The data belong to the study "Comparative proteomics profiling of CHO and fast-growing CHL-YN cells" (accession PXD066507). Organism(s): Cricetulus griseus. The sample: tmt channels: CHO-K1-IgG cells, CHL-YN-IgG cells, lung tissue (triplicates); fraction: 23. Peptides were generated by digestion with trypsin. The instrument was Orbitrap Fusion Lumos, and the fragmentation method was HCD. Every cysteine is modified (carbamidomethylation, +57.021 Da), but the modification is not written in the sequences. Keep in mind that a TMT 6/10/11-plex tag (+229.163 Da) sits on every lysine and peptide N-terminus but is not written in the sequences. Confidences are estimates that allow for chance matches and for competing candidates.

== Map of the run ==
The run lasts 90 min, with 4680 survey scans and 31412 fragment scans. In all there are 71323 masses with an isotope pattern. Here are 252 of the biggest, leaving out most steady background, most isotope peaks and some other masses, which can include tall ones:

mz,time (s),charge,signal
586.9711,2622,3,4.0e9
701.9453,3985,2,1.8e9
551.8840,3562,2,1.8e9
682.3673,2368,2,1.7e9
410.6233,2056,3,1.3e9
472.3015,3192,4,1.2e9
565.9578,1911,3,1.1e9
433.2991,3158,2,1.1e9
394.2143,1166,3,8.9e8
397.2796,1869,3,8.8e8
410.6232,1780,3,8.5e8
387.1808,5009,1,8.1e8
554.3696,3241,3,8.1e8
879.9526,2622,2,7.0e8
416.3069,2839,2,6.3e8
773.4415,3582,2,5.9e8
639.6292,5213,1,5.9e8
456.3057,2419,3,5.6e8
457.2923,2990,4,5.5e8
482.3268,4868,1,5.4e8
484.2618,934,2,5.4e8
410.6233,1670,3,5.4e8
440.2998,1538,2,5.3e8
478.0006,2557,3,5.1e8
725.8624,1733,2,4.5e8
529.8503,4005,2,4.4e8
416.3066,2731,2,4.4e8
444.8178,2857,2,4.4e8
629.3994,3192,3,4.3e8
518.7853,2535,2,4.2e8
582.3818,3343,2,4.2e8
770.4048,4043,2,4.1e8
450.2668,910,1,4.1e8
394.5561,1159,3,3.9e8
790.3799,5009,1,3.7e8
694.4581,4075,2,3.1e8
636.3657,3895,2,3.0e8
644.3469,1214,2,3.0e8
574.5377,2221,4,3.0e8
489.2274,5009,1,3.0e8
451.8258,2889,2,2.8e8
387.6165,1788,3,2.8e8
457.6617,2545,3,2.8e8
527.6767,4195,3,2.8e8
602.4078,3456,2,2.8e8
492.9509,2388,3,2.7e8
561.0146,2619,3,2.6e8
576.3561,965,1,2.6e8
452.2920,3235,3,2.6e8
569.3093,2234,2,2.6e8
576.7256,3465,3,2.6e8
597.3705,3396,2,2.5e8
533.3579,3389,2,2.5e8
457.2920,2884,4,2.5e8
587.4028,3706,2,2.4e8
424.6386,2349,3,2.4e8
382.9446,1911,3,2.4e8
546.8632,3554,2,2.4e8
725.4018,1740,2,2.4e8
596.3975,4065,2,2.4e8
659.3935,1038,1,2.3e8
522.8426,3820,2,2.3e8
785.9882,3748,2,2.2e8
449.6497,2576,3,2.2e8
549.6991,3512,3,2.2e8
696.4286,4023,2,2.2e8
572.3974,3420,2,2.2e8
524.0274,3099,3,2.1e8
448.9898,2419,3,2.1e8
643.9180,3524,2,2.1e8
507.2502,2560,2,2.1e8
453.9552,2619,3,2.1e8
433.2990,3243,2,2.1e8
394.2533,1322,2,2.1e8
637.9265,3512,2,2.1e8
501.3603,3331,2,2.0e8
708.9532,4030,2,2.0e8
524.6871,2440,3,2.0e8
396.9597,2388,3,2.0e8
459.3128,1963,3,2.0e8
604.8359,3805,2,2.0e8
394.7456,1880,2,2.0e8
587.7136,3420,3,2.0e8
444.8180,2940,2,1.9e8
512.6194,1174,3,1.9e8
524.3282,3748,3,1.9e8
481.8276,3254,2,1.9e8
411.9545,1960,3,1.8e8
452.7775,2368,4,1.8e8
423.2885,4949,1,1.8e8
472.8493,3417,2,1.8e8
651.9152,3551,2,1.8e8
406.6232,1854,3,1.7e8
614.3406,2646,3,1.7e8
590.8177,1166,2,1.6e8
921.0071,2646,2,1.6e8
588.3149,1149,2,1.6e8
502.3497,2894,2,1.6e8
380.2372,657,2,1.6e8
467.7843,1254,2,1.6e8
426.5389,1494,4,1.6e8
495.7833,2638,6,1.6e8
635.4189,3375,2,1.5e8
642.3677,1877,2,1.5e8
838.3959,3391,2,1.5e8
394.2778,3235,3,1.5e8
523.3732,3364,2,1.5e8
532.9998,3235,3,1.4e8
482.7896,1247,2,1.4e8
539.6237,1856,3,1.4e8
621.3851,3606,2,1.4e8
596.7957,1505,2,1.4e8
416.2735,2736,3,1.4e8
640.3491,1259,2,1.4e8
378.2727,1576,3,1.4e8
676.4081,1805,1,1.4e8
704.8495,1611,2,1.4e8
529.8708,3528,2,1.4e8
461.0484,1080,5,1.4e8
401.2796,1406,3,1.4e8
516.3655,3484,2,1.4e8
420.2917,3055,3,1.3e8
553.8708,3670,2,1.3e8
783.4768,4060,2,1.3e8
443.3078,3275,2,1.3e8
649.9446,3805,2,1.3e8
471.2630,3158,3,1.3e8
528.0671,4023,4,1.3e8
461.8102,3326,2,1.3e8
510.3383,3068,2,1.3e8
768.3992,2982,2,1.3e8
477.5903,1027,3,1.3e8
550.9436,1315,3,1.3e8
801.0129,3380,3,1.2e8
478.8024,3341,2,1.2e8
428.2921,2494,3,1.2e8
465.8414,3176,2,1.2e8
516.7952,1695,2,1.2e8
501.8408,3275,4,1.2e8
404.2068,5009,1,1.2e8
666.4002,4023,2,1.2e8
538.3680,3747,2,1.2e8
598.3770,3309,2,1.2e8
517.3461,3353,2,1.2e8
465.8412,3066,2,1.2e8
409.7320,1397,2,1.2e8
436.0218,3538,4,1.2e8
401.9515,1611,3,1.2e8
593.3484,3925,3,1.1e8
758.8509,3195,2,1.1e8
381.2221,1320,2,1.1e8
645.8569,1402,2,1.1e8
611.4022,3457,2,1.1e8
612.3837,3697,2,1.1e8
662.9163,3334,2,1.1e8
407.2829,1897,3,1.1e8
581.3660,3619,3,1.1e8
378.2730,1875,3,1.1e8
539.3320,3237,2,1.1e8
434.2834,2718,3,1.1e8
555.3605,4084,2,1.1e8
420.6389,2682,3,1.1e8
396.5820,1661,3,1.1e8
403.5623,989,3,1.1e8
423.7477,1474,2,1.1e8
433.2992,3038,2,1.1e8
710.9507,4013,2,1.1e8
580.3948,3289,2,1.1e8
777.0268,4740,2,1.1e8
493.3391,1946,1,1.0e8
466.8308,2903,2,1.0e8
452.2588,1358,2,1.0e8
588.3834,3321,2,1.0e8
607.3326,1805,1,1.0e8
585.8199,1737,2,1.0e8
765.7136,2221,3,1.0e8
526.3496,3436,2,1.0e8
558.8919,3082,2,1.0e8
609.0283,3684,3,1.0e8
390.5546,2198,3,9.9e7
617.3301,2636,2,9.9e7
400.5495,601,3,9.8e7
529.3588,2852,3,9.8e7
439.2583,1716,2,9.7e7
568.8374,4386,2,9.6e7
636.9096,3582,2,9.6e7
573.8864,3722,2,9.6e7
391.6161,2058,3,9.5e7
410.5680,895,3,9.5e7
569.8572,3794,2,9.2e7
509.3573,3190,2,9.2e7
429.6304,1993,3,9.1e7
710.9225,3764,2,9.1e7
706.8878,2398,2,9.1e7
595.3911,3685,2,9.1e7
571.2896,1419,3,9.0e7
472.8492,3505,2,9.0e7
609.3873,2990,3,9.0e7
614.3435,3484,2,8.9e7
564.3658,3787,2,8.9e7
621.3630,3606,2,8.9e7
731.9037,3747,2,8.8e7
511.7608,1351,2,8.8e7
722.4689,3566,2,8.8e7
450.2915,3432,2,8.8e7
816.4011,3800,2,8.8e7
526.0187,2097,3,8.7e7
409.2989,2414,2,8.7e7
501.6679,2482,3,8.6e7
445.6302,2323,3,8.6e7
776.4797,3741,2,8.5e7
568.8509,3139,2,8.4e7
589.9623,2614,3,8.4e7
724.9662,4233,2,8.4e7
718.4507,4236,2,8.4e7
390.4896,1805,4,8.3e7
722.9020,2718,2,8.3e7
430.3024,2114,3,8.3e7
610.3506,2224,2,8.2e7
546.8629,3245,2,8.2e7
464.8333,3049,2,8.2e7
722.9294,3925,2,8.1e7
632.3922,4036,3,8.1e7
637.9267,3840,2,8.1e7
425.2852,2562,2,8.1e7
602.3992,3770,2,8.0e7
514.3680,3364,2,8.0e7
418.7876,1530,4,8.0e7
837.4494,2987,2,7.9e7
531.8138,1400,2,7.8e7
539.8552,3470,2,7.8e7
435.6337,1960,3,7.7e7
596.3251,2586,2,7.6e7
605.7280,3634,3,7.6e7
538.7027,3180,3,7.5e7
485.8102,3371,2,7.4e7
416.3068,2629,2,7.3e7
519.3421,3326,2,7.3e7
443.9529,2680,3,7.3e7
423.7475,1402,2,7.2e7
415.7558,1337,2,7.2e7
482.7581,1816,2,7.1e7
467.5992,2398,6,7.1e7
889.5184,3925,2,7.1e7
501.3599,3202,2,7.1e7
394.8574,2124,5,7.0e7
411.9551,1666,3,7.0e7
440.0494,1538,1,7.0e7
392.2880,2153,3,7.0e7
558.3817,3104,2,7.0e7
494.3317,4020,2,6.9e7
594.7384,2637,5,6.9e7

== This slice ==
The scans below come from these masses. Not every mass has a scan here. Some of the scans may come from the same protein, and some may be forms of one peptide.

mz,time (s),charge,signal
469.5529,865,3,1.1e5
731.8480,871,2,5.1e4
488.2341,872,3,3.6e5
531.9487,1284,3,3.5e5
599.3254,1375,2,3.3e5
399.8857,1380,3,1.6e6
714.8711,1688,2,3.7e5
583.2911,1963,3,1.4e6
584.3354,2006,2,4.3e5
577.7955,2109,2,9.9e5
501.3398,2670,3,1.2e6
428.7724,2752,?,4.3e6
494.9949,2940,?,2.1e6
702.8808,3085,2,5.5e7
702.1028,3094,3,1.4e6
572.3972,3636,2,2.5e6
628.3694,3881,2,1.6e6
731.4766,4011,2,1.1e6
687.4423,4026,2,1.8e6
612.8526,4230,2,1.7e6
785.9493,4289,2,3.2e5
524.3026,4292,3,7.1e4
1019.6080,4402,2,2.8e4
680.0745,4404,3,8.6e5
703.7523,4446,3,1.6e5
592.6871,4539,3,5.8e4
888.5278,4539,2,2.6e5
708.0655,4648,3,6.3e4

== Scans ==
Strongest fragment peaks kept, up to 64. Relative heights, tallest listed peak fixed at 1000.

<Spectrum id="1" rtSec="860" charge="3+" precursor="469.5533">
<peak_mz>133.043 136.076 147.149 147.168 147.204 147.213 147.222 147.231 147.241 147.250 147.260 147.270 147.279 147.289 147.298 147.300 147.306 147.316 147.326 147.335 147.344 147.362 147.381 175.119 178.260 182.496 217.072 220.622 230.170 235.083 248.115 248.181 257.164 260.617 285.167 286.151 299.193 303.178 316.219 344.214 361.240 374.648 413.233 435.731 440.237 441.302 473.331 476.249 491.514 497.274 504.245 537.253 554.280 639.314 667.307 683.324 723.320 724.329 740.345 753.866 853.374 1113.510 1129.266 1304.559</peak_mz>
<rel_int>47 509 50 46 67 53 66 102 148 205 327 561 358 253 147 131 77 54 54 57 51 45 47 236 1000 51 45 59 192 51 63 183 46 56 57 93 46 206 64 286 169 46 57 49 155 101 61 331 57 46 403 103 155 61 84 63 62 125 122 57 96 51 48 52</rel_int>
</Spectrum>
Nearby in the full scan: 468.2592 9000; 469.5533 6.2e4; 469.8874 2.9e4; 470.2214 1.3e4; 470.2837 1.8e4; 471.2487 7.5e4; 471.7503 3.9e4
Proposed sequence: NCYGENHQR [very high, 99%]
Labelled peaks: C(cam) immonium 133.04 | Y immonium 136.08 | y1 175.12 | y3^2 220.62 | tag ion 230.17 | y2-H2O 285.17 | y2-NH3 286.15 | y2 303.18 | a1 316.22 | b1 344.21 | y3 440.24 | a2 476.25 | b2 504.25 | y4-NH3 537.25 | y4 554.28 | a3 639.31 | b3 667.31 | y5 683.32 | y6-NH3 723.32 | b4 724.33 | y6 740.35 | b5 853.37

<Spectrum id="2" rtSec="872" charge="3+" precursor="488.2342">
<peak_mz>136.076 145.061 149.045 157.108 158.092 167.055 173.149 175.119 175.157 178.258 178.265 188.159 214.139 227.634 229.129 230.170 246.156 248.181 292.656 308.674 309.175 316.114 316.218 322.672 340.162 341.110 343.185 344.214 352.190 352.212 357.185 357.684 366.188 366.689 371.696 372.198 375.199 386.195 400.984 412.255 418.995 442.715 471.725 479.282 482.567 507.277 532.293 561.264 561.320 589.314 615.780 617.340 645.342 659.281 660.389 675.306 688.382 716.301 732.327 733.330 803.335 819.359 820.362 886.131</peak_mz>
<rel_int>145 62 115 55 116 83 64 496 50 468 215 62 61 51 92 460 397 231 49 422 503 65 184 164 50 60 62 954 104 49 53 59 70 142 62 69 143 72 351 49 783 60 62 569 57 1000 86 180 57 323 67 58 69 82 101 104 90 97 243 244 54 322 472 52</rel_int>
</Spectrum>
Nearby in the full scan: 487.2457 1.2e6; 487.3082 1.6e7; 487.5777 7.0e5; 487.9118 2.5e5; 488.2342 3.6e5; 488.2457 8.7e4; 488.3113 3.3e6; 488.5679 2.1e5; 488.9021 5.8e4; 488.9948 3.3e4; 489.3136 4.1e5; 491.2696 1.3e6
Proposed sequence: NYHSGNGEEAR [very high, 99%]
Labelled peaks: Y immonium 136.08 | internal SG 145.06 | y1-H2O 157.11 | y1-NH3 158.09 | y1 175.12 | y2-NH3 229.13 | tag ion 230.17 | y2 246.16 | internal GEE 316.11 | a1 316.22 | b3^2 322.67 | b1 344.21 | y3-H2O 357.19 | b4^2 366.19 | y3 375.20 | b6-H2O^2 442.72 | a2 479.28 | b2 507.28 | y5 561.26 | y6 675.31 | y7 732.33 | y8 819.36

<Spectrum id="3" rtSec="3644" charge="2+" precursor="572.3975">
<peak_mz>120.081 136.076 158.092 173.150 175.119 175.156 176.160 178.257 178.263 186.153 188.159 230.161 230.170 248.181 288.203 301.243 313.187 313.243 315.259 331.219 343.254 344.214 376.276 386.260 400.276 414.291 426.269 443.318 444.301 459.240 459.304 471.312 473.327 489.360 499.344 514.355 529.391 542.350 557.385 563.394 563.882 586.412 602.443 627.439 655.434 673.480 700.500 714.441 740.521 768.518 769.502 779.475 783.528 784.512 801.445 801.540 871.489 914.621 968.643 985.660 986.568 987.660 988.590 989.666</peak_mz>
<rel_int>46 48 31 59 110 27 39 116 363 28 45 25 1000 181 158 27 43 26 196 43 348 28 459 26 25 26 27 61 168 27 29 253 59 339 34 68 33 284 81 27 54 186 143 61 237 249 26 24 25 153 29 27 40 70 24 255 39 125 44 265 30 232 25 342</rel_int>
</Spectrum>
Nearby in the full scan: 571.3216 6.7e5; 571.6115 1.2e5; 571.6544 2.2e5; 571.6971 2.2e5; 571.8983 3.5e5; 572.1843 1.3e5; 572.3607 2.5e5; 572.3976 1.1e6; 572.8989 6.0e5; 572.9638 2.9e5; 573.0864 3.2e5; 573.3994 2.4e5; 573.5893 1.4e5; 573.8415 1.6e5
Proposed sequence: LAAGLLK [very low, 30%]; alternatively IAAGLLK [very low, 5%]
Labelled peaks (best match): tag ion 230.17 | internal AAGL 313.19 | a1 315.26 | b1 343.25 | y1 376.28 | b2 414.29 | y2 489.36 | a4 514.36 | b4 542.35 | prec-H2O^2 563.39 | prec-NH3^2 563.88 | y3 602.44 | a5 627.44 | b5 655.43 | a6 740.52 | b6 768.52 | y6-NH3 784.51 | y6 801.54

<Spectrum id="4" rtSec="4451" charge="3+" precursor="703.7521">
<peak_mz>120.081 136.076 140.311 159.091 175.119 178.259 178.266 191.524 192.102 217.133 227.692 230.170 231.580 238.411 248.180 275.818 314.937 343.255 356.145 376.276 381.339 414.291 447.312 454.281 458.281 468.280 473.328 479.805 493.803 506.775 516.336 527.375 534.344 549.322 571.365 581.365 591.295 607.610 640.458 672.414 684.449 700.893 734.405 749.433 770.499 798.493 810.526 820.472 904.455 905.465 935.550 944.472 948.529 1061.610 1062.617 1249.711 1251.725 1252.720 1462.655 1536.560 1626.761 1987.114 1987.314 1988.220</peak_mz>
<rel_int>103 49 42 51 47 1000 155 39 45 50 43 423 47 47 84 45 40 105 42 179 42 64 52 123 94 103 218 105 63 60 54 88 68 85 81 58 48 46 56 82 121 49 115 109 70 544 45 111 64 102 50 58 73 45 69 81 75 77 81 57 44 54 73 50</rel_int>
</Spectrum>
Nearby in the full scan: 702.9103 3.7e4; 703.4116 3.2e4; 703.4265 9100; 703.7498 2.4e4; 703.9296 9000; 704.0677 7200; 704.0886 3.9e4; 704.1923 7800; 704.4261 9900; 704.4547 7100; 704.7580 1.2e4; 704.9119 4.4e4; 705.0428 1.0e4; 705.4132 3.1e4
Proposed sequence: IDLLNHLIQASQSKA [very high, 99%]
Labelled peaks: tag ion 230.17 | b1 343.26 | y2 447.31 | b2 458.28 | b6^2 468.28 | y3-H2O 516.34 | y3 534.34 | b3 571.37 | b8^2 581.37 | b4 684.45 | y5 749.43 | a5 770.50 | b5 798.49 | y6 820.47 | b6 935.55 | y7 948.53 | y8 1061.61

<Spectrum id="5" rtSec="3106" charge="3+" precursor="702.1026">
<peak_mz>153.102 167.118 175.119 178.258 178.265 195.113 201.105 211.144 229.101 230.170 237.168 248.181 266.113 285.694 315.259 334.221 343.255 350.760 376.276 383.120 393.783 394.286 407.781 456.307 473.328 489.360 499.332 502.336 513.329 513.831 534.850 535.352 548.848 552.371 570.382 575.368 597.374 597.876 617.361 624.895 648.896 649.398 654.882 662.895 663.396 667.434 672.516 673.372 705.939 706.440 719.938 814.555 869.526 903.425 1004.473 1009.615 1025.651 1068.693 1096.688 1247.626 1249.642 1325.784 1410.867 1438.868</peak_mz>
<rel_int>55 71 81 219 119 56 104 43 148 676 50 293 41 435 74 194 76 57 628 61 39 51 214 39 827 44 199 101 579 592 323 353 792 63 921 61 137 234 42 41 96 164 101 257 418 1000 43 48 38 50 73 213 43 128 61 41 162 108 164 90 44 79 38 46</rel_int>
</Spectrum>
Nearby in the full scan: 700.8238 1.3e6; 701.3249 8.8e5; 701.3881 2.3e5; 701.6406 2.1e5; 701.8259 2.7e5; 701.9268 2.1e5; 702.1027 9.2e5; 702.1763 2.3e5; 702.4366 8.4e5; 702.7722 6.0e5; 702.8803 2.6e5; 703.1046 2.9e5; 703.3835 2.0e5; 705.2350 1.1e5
Proposed sequence: LKNPNAPMLPPPK [very high, 99%]
Labelled peaks: internal PP-CO 167.12 | internal PP 195.11 | internal PM-CO 201.11 | internal LP 211.14 | internal PM 229.10 | tag ion 230.17 | y2^2 237.17 | y3^2 285.69 | a1 315.26 | y4^2 334.22 | b1 343.26 | b2^2 350.76 | y1 376.28 | b3^2 407.78 | b4^2 456.31 | y2 473.33 | b5^2 513.33 | b5^2+i 513.83 | b6^2 548.85 | y3-H2O 552.37 | y3 570.38 | b7^2 597.37 | b8^2 662.90 | y4 667.43 | a2 672.52 | b3 814.56 | b5 1025.65 | a6 1068.69 | b6 1096.69
Further peaks fit a co-eluting peptide: GLGTDDDTLIR, 2+, precursor 702.88. Ions: y1 175.12 | y4 502.34 | y5 617.36 | b5 673.37 | b7 903.43 | b8 1004.47

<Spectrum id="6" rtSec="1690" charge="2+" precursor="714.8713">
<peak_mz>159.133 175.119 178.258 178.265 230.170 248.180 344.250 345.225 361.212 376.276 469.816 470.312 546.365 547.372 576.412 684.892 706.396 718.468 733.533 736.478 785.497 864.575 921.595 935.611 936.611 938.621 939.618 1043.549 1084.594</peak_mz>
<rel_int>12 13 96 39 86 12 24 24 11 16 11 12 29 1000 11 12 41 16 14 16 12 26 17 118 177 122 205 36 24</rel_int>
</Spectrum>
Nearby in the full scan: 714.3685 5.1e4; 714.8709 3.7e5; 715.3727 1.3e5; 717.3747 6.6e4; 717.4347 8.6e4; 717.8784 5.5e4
Proposed sequence: unidentified

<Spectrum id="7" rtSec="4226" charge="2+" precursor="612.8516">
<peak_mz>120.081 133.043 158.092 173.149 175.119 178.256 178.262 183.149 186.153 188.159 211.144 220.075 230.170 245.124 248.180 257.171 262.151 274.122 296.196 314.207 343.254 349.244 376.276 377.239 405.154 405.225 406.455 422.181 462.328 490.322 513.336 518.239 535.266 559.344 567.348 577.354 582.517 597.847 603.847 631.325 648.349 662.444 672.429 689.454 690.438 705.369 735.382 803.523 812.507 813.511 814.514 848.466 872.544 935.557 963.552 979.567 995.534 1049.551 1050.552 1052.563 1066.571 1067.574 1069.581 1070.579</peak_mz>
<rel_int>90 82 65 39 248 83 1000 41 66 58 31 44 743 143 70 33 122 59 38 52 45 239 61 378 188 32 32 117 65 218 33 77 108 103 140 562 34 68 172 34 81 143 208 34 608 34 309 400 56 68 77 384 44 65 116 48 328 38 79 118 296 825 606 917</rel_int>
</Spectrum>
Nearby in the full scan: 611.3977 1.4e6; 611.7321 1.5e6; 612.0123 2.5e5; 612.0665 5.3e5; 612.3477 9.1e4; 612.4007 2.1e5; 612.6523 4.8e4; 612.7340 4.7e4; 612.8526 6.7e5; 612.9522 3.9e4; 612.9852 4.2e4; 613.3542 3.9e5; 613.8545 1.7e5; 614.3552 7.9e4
Proposed sequence: FLSILCSR [very high, 99%]
Labelled peaks: F immonium 120.08 | C(cam) immonium 133.04 | y1-NH3 158.09 | y1 175.12 | tag ion 230.17 | y2-NH3 245.12 | y2 262.15 | internal LC 274.12 | internal LSI-H2O 296.20 | internal LSI 314.21 | a1 349.24 | b1 377.24 | y3-NH3 405.15 | y3 422.18 | a2 462.33 | b2 490.32 | y4-NH3 518.24 | y4 535.27 | b3-H2O 559.34 | b3 577.35 | prec-H2O^2 603.85 | y5-NH3 631.33 | y5 648.35 | a4 662.44 | b4-H2O 672.43 | b4 690.44 | y6 735.38 | b5 803.52 | y7 848.47 | a6 935.56 | b6 963.55

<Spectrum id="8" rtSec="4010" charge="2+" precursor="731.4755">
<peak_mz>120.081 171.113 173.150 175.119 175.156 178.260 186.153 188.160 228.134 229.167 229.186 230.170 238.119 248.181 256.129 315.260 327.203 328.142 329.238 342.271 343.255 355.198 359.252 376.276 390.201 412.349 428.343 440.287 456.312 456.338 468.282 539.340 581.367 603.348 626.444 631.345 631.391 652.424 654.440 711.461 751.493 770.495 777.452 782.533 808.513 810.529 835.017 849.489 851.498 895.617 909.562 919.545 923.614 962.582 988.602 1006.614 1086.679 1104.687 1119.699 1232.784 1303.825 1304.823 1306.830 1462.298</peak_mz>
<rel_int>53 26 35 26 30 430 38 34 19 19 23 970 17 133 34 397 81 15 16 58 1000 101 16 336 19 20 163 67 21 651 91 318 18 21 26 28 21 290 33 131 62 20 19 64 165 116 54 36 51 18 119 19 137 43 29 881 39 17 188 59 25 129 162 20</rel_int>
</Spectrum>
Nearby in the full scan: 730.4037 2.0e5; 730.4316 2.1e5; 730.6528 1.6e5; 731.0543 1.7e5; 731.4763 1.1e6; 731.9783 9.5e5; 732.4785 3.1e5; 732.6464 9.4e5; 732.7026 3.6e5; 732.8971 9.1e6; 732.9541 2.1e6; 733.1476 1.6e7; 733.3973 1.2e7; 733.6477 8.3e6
Proposed sequence: LLPTGVLYK [very high, 99%]
Labelled peaks: tag ion 230.17 | internal PTG-H2O 238.12 | internal PTG 256.13 | a1 315.26 | b1 343.26 | internal PTGV 355.20 | y1-NH3 359.25 | y1 376.28 | a2 428.34 | b2 456.34 | internal PTGVL 468.28 | y2 539.34 | a4 626.44 | internal PTGVLY 631.35 | y3 652.42 | b4 654.44 | b5 711.46 | y4 751.49 | a6 782.53 | y5 808.51 | b6 810.53 | a7 895.62 | y6 909.56 | b7 923.61 | y7-H2O 988.60 | y7 1006.61 | b8 1086.68 | y8 1119.70

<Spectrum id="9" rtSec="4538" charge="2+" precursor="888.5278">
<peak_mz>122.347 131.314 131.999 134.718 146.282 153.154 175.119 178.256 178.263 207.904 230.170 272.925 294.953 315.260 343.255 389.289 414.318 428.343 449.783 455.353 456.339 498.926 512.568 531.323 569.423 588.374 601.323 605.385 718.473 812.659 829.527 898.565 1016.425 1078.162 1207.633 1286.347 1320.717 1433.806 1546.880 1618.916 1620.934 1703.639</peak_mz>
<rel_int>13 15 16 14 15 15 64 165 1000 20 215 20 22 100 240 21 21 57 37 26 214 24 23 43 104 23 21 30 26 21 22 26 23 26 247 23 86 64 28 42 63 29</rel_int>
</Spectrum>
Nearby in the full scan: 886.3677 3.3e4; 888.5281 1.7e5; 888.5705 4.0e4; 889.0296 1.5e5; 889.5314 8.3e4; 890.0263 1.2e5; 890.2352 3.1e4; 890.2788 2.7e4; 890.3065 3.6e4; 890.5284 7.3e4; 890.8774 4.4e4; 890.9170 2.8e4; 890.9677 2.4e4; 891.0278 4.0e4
Proposed sequence: LILPYSLSEAITAR [high, 90%]
Labelled peaks: y1 175.12 | tag ion 230.17 | a1 315.26 | b1 343.26 | a2 428.34 | b2 456.34 | y5 531.32 | b3 569.42 | b6-H2O 898.57 | y11 1207.63 | y12 1320.72 | y13 1433.81

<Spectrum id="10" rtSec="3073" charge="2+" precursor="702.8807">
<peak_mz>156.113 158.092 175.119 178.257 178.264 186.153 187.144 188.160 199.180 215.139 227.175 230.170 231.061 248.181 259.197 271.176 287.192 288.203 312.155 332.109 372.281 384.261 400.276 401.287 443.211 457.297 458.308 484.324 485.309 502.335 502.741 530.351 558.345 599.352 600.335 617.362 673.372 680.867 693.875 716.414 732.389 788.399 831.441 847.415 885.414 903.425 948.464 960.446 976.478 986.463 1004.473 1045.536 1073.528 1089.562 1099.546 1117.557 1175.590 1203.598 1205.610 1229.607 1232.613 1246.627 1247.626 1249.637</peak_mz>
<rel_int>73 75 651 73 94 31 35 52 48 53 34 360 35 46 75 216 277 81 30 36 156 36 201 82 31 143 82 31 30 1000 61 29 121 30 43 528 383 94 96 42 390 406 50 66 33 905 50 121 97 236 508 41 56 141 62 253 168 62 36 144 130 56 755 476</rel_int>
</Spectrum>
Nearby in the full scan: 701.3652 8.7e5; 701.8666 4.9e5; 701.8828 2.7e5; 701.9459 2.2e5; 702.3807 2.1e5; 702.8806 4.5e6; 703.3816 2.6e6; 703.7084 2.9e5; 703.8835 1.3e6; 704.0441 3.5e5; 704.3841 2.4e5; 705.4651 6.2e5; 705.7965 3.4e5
Proposed sequence: GLGTDDDTLIR [very high, 99%]
Labelled peaks: y1-NH3 158.09 | y1 175.12 | internal TL-CO 187.14 | internal LI-CO 199.18 | internal TL 215.14 | internal LI 227.18 | tag ion 230.17 | internal DD 231.06 | a1 259.20 | y2-NH3 271.18 | b1 287.19 | y2 288.20 | internal TDD 332.11 | a2 372.28 | y3-NH3 384.26 | b2 400.28 | y3 401.29 | b3 457.30 | y4-H2O 484.32 | y4-NH3 485.31 | y4 502.34 | a4 530.35 | b4 558.35 | y5-H2O 599.35 | y5-NH3 600.34 | y5 617.36 | b5 673.37 | prec-H2O^2 693.88 | y6 732.39 | b6 788.40 | y7 847.42 | b7-H2O 885.41 | b7 903.43 | y8 948.46 | a8 976.48 | b8-H2O 986.46 | b8 1004.47 | a9 1089.56 | b9-H2O 1099.55 | b9 1117.56

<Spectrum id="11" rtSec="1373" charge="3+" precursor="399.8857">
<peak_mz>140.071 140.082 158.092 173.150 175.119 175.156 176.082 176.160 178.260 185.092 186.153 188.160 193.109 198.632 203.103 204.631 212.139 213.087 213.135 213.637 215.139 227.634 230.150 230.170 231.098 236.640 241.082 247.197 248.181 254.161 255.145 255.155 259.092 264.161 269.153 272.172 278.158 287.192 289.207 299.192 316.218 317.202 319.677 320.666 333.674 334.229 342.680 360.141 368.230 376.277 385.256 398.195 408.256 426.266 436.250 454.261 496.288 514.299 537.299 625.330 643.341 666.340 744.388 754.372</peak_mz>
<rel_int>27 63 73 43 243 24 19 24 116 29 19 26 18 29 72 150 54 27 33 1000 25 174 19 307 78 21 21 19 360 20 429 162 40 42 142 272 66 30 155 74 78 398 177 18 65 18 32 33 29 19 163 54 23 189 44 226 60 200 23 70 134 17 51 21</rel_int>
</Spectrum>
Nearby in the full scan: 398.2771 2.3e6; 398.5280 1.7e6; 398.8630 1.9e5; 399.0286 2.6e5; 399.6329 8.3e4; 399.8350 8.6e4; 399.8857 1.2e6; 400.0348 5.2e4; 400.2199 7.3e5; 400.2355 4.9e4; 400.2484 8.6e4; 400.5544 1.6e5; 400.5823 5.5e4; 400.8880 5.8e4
Proposed sequence: SHTEELPR [very high, 99%]
Labelled peaks: y1-NH3 158.09 | y1 175.12 | internal TE-CO 203.10 | internal TE-H2O 213.09 | b2^2 227.63 | tag ion 230.17 | internal TE 231.10 | internal EE-H2O 241.08 | y2-H2O 254.16 | y2-NH3 255.15 | internal EE 259.09 | b3-H2O^2 269.15 | y2 272.17 | b3^2 278.16 | a1 289.21 | b1 317.20 | b4-H2O^2 333.67 | b4^2 342.68 | internal TEE 360.14 | y3-NH3 368.23 | y3 385.26 | b5-H2O^2 398.20 | a2 426.27 | b2-H2O 436.25 | b2 454.26 | y4-H2O 496.29 | y4 514.30 | b3-H2O 537.30 | y5-H2O 625.33 | y5 643.34 | b4-H2O 666.34 | y6 744.39

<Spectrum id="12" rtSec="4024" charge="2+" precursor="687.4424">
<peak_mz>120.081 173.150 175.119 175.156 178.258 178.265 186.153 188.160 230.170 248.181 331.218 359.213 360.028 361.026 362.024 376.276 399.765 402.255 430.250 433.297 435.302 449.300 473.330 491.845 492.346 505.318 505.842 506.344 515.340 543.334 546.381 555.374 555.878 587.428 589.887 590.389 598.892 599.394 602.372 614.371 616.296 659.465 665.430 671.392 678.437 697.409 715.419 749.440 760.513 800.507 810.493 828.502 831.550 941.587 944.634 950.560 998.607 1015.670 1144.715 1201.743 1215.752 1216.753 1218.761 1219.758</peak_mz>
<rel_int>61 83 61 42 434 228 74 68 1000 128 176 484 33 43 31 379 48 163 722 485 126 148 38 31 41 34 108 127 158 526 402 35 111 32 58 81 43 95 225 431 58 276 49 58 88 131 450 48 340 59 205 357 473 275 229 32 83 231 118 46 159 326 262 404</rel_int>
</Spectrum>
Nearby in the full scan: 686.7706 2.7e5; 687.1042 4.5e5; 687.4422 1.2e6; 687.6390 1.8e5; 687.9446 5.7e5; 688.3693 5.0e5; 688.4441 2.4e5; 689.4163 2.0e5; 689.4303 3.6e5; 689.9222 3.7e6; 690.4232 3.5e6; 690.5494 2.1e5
Proposed sequence: EAIATLLGK [very high, 99%]
Labelled peaks: tag ion 230.17 | a1 331.22 | b1 359.21 | y1 376.28 | a2 402.26 | b2 430.25 | y2 433.30 | a3 515.34 | b3 543.33 | y3 546.38 | b4 614.37 | y4 659.47 | prec-H2O^2 678.44 | b5-H2O 697.41 | b5 715.42 | y5 760.51 | a6 800.51 | b6-H2O 810.49 | b6 828.50 | y6 831.55 | b7 941.59 | y7 944.63 | b8 998.61 | y8 1015.67

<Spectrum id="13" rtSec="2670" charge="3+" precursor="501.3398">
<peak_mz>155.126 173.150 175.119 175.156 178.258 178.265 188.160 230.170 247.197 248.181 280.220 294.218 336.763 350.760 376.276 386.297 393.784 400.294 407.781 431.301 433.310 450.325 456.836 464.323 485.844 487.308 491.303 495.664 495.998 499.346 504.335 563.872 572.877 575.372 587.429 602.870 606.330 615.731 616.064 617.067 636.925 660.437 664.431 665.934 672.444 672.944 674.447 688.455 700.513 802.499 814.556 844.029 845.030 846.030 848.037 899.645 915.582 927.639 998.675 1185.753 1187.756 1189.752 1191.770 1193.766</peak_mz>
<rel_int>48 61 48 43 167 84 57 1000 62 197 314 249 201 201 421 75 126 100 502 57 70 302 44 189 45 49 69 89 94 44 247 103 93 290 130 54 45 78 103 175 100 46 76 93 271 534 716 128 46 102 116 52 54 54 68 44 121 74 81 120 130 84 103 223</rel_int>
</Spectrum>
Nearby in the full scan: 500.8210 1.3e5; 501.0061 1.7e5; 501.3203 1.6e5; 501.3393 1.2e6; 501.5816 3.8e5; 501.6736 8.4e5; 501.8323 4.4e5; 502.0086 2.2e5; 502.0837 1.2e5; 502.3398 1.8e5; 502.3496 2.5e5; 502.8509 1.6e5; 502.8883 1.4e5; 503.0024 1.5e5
Proposed sequence: KLNLAQK [very high, 99%]
Labelled peaks: tag ion 230.17 | b1^2 294.22 | b2^2 350.76 | y1 376.28 | b3^2 407.78 | b4^2 464.32 | y2-NH3 487.31 | prec-NH3^3 495.66 | prec-NH3^3+i 496.00 | y2 504.34 | b6^2 563.87 | y3 575.37 | b1 587.43 | y4 688.46 | b2 700.51 | y5 802.50 | b3 814.56 | a4 899.65 | y6 915.58 | b4 927.64 | b5 998.68

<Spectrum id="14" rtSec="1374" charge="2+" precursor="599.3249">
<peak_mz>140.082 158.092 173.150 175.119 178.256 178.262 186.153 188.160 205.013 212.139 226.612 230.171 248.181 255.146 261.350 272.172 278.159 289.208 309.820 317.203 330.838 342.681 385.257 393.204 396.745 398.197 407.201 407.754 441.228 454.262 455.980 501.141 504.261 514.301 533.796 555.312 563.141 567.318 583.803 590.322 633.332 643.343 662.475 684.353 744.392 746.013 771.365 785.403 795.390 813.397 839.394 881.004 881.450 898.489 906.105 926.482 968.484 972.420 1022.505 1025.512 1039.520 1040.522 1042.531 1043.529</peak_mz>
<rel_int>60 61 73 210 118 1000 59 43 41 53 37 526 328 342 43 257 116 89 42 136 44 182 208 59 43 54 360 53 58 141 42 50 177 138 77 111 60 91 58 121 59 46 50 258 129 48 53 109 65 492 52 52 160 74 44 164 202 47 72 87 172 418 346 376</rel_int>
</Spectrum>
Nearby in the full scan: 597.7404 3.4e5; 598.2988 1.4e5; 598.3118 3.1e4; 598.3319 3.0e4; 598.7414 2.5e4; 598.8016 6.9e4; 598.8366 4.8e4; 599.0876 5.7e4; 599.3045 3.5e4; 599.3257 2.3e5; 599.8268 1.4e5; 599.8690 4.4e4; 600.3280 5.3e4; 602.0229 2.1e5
Same neutral mass as scan 11, at another charge and at about the same time. Shared peaks include that scan's b2, b4^2, y1, y2, y3, y4, y5 and y6.
Proposed sequence: SHTEELPR [very high, 99%]
Labelled peaks: y1-NH3 158.09 | y1 175.12 | tag ion 230.17 | y2-NH3 255.15 | y2 272.17 | a1 289.21 | b1 317.20 | b4^2 342.68 | y3 385.26 | b5-H2O^2 398.20 | b5^2 407.20 | y7^2 441.23 | b2 454.26 | y4 514.30 | b3 555.31 | prec-H2O^2 590.32 | y5 643.34 | b4 684.35 | y6 744.39 | a5 785.40 | b5-H2O 795.39 | b5 813.40 | y7 881.45 | a6 898.49 | b6 926.48

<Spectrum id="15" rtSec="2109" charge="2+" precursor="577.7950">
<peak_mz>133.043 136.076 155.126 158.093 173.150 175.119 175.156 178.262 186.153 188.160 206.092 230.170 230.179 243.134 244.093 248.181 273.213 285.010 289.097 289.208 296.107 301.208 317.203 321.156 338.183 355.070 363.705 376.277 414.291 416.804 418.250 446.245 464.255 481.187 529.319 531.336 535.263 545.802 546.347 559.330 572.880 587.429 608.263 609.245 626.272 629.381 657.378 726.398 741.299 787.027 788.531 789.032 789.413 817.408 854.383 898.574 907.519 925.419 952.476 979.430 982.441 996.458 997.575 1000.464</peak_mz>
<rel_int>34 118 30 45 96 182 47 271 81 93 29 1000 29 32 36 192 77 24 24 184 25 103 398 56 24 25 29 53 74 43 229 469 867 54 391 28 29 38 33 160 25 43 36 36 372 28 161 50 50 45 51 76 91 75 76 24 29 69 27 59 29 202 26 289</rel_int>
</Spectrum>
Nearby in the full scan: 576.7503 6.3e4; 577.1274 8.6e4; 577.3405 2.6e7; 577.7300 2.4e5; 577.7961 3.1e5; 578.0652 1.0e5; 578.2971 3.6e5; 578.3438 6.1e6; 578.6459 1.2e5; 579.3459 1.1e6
Proposed sequence: ALDQCYR [very high, 99%]
Labelled peaks: C(cam) immonium 133.04 | Y immonium 136.08 | y1-NH3 158.09 | y1 175.12 | tag ion 230.17 | a1 273.21 | b1 301.21 | y2-NH3 321.16 | y2 338.18 | b2 414.29 | y3-NH3 481.19 | b3 529.32 | y4-H2O 608.26 | y4-NH3 609.25 | y4 626.27 | a4 629.38 | b4 657.38 | y5 741.30 | a5 789.41 | b5 817.41 | y6 854.38

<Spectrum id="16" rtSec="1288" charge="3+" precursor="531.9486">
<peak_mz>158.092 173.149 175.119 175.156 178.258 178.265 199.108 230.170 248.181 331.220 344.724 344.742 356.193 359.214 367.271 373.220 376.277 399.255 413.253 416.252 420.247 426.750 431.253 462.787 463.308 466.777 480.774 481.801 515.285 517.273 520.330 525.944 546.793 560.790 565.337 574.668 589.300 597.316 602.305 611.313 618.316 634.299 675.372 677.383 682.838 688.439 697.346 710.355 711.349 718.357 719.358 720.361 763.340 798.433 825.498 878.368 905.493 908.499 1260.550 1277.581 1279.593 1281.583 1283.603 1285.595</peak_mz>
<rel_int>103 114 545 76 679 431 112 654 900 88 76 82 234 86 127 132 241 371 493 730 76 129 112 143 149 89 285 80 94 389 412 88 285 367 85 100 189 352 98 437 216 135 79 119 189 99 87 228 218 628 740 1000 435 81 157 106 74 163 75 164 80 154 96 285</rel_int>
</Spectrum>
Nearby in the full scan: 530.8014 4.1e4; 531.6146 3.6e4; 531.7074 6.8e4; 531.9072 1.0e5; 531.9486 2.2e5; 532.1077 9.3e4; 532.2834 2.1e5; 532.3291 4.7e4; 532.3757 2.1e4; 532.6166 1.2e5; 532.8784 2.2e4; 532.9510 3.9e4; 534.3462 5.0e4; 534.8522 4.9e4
Proposed sequence: EKDECTPTR [very high, 99%]
Labelled peaks: y1-NH3 158.09 | y1 175.12 | tag ion 230.17 | a1 331.22 | y3-NH3 356.19 | b1 359.21 | y3 373.22 | b3^2 416.25 | b4^2 480.77 | prec-H2O^3 525.94 | b5^2 560.79 | b6-H2O^2 602.31 | b6^2 611.31 | y8^2 618.32 | y5 634.30 | y6 763.34 | y7 878.37

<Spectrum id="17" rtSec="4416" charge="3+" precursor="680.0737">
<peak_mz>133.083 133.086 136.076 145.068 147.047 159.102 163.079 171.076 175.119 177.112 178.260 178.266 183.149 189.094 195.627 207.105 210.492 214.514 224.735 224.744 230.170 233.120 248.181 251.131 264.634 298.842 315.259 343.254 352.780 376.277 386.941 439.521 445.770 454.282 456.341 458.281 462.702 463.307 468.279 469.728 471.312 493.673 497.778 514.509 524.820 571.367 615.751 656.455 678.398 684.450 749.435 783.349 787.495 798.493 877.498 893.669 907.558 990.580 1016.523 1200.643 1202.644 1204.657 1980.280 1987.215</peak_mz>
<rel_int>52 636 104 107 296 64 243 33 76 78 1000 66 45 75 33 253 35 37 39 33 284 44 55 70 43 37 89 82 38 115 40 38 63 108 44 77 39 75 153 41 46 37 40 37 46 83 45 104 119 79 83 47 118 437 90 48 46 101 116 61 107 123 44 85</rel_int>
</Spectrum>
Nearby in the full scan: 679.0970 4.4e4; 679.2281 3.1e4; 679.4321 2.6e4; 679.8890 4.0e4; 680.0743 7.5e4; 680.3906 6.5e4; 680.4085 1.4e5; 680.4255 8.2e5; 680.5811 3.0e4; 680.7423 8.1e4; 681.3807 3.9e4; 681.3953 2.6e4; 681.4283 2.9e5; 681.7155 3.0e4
Compared with scan 4, the neutral mass is about 71.04 Da lighter. The peaks in common include scan 4's b1, b2, b3, b4, b5 and b6^2. Moved by the same mass: scan 4's y2 to 376.28 (y1 here), y3 to 463.31 (y2 here), y5 to 678.40 (y4 here), y6 to 749.44 (y5 here), y7 to 877.50 (y6 here).
Proposed sequence: IDLLNHLIQASQSK [very high, 99%]
Labelled peaks: tag ion 230.17 | a1 315.26 | b1 343.25 | y1 376.28 | b2 458.28 | y2 463.31 | b6^2 468.28 | b7^2 524.82 | b3 571.37 | a4 656.46 | y4 678.40 | b4 684.45 | y5 749.44 | b5 798.49 | y6 877.50 | y7 990.58

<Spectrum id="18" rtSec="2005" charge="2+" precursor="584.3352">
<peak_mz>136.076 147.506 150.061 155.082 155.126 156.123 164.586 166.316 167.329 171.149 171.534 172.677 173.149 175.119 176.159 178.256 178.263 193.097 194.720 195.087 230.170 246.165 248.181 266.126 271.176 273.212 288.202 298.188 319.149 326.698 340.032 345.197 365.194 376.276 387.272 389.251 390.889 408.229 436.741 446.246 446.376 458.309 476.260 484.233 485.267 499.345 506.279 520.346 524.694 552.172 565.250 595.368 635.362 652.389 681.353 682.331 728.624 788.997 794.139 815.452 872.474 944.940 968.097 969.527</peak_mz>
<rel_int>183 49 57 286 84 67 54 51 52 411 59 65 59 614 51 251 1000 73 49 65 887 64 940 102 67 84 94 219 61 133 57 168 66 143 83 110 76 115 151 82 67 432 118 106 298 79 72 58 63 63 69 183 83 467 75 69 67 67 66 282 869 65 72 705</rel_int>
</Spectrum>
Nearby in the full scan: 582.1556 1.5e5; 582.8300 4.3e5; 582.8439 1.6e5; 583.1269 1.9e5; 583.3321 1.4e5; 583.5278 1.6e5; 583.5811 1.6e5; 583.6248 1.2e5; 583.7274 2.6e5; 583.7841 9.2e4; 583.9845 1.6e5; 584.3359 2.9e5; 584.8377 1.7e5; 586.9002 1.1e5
Proposed sequence: unassigned

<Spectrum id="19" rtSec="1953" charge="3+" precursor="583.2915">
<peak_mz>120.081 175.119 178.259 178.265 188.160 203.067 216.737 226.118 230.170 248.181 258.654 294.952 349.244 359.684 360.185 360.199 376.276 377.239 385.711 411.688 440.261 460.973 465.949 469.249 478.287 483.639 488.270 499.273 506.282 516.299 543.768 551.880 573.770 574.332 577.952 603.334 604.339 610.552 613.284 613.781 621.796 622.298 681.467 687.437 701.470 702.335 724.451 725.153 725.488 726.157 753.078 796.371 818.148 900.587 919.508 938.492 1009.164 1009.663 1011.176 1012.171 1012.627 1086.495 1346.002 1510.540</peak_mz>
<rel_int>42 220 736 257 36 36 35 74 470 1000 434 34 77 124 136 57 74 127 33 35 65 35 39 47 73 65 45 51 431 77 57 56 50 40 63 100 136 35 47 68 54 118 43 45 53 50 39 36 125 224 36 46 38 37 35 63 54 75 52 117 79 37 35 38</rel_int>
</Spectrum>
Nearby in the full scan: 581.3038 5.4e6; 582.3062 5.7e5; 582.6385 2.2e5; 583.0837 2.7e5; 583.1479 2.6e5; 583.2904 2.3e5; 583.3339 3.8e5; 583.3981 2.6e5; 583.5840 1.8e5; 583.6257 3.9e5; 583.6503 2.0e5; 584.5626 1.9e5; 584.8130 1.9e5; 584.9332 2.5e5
Proposed sequence: FEPPQSDSDGQRR [moderate, 70%]
Labelled peaks: F immonium 120.08 | y1 175.12 | tag ion 230.17 | y4^2 258.65 | a1 349.24 | y6^2 359.68 | b1 377.24 | a2 478.29 | b2-H2O 488.27 | y4-NH3 499.27 | b2 506.28 | y4 516.30 | b3 603.33 | y11-NH3^2 613.28 | y11-NH3^2+i 613.78 | y11^2 621.80

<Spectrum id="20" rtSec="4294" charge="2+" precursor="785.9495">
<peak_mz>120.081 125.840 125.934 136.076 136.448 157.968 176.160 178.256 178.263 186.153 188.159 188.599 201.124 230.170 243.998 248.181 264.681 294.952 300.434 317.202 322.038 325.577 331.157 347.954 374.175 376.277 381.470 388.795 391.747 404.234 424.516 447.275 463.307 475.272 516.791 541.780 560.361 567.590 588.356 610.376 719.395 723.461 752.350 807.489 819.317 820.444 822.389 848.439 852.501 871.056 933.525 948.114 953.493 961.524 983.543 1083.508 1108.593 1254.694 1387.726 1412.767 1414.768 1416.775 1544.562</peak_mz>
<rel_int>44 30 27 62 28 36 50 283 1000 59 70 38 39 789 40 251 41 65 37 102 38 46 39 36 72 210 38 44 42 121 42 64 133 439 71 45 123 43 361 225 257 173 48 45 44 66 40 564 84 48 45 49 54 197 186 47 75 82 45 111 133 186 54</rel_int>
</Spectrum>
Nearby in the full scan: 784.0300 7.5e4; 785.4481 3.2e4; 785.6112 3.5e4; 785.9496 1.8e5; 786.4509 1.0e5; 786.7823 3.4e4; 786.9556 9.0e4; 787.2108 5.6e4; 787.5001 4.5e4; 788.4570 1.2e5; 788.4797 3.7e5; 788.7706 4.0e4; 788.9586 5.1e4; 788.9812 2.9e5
Proposed sequence: SSAIMEIFSK [very high, 99%]
Labelled peaks: F immonium 120.08 | tag ion 230.17 | b1 317.20 | internal IME 374.18 | y1 376.28 | b2 404.23 | a3 447.28 | y2 463.31 | b3 475.27 | a4 560.36 | b4 588.36 | y3 610.38 | b5 719.40 | y4 723.46 | a6 820.44 | b6 848.44 | y5 852.50 | a7 933.53 | b7 961.52 | y6 983.54 | b8 1108.59 | y9 1254.69

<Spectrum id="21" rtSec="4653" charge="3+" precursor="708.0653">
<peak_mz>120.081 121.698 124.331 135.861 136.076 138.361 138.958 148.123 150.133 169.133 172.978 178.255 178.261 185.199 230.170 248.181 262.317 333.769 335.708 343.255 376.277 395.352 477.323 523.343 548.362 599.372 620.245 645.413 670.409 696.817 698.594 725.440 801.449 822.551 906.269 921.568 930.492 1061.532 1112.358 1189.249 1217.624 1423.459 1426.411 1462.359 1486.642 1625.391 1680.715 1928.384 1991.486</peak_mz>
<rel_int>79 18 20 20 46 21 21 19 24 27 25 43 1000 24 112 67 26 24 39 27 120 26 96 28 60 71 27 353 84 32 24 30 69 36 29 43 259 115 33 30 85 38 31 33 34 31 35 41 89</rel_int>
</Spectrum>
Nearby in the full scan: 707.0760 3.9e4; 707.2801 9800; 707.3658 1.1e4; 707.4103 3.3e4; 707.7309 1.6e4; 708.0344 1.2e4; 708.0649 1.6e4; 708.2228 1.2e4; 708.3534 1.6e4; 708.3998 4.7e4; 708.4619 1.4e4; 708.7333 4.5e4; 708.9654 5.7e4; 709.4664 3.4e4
Proposed sequence: LQQAMEMVGFLPATK [very high, 99%]
Labelled peaks: F immonium 120.08 | tag ion 230.17 | b1 343.26 | y1 376.28 | y2 477.32 | y3 548.36 | b3 599.37 | y4 645.41 | b4 670.41 | b5 801.45 | b6 930.49 | b7 1061.53 | b9 1217.62

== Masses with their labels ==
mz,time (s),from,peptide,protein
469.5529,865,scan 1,NCYGENHQR,Nub1
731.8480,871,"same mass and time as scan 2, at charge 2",NYHSGNGEEAR,Nub1
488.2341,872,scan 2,NYHSGNGEEAR,Nub1
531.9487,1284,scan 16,EKDECTPTR,U2surp
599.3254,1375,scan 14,SHTEELPR,Vesicle transport protein USE1 (A0A061IMH7)
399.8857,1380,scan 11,SHTEELPR,Vesicle transport protein USE1 (A0A061IMH7)
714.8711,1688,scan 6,no label,-
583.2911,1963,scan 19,FEPPQSDSDGQRR (uncertain),"U2surp, if the peptide is right"
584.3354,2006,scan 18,no label,-
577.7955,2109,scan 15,ALDQCYR,Ripk1
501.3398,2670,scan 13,KLNLAQK,Nub1
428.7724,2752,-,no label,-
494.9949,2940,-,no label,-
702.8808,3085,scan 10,GLGTDDDTLIR,Anxa4
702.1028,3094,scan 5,LKNPNAPMLPPPK,U2surp
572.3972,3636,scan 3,LAAGLLK (only a guess),"E3 ubiquitin-protein ligase MARCHF2 (A0A061I041), if the peptide is right"
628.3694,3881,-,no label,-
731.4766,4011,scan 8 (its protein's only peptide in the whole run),LLPTGVLYK,Pts (rests on one peptide)
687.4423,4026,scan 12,EAIATLLGK,Vesicle transport protein USE1 (A0A061IMH7)
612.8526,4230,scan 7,FLSILCSR,Anxa4
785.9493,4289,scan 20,SSAIMEIFSK,Lima1
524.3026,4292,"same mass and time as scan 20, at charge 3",SSAIMEIFSK,Lima1
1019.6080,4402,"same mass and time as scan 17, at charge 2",IDLLNHLIQASQSK,Ripk1
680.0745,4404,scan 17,IDLLNHLIQASQSK,Ripk1
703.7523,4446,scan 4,IDLLNHLIQASQSKA,Ripk1
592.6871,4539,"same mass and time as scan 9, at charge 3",LILPYSLSEAITAR,Vesicle transport protein USE1 (A0A061IMH7)
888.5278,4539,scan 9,LILPYSLSEAITAR,Vesicle transport protein USE1 (A0A061IMH7)
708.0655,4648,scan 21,LQQAMEMVGFLPATK,Vesicle transport protein USE1 (A0A061IMH7)

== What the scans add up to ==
- Scans 1, 2 and 13: 3 peptides of NEDD8 ultimate buster 1 (Nub1, A0A8C2MF37). These scans cover residues 327-333, 337-345 and 371-381 of its 636 residues.
- Scans 4, 15 and 17: 3 peptides of Receptor-interacting serine/threonine-protein kinase 1 (Ripk1, A0A8C2QHS8). These scans cover residues 638-659 of its 659 residues.
- Scans 5 and 16: 2 peptides of U2 snRNP-associated SURP motif-containing protein (U2surp, A0A061I1F7). These scans cover residues 391-403 and 914-922 of its 1029 residues. Scan 19 may belong here too.
- Scans 7 and 10: 2 peptides of Annexin (Anxa4, A0A8C2LTE8). These scans cover residues 193-200 and 260-270 of its 319 residues.
- Scans 9, 11, 12, 14 and 21: 4 peptides of Vesicle transport protein USE1 (H671_1g1656, A0A061IMH7). These scans cover residues 384-398, 465-478, 723-730 and 946-954 of its 2356 residues.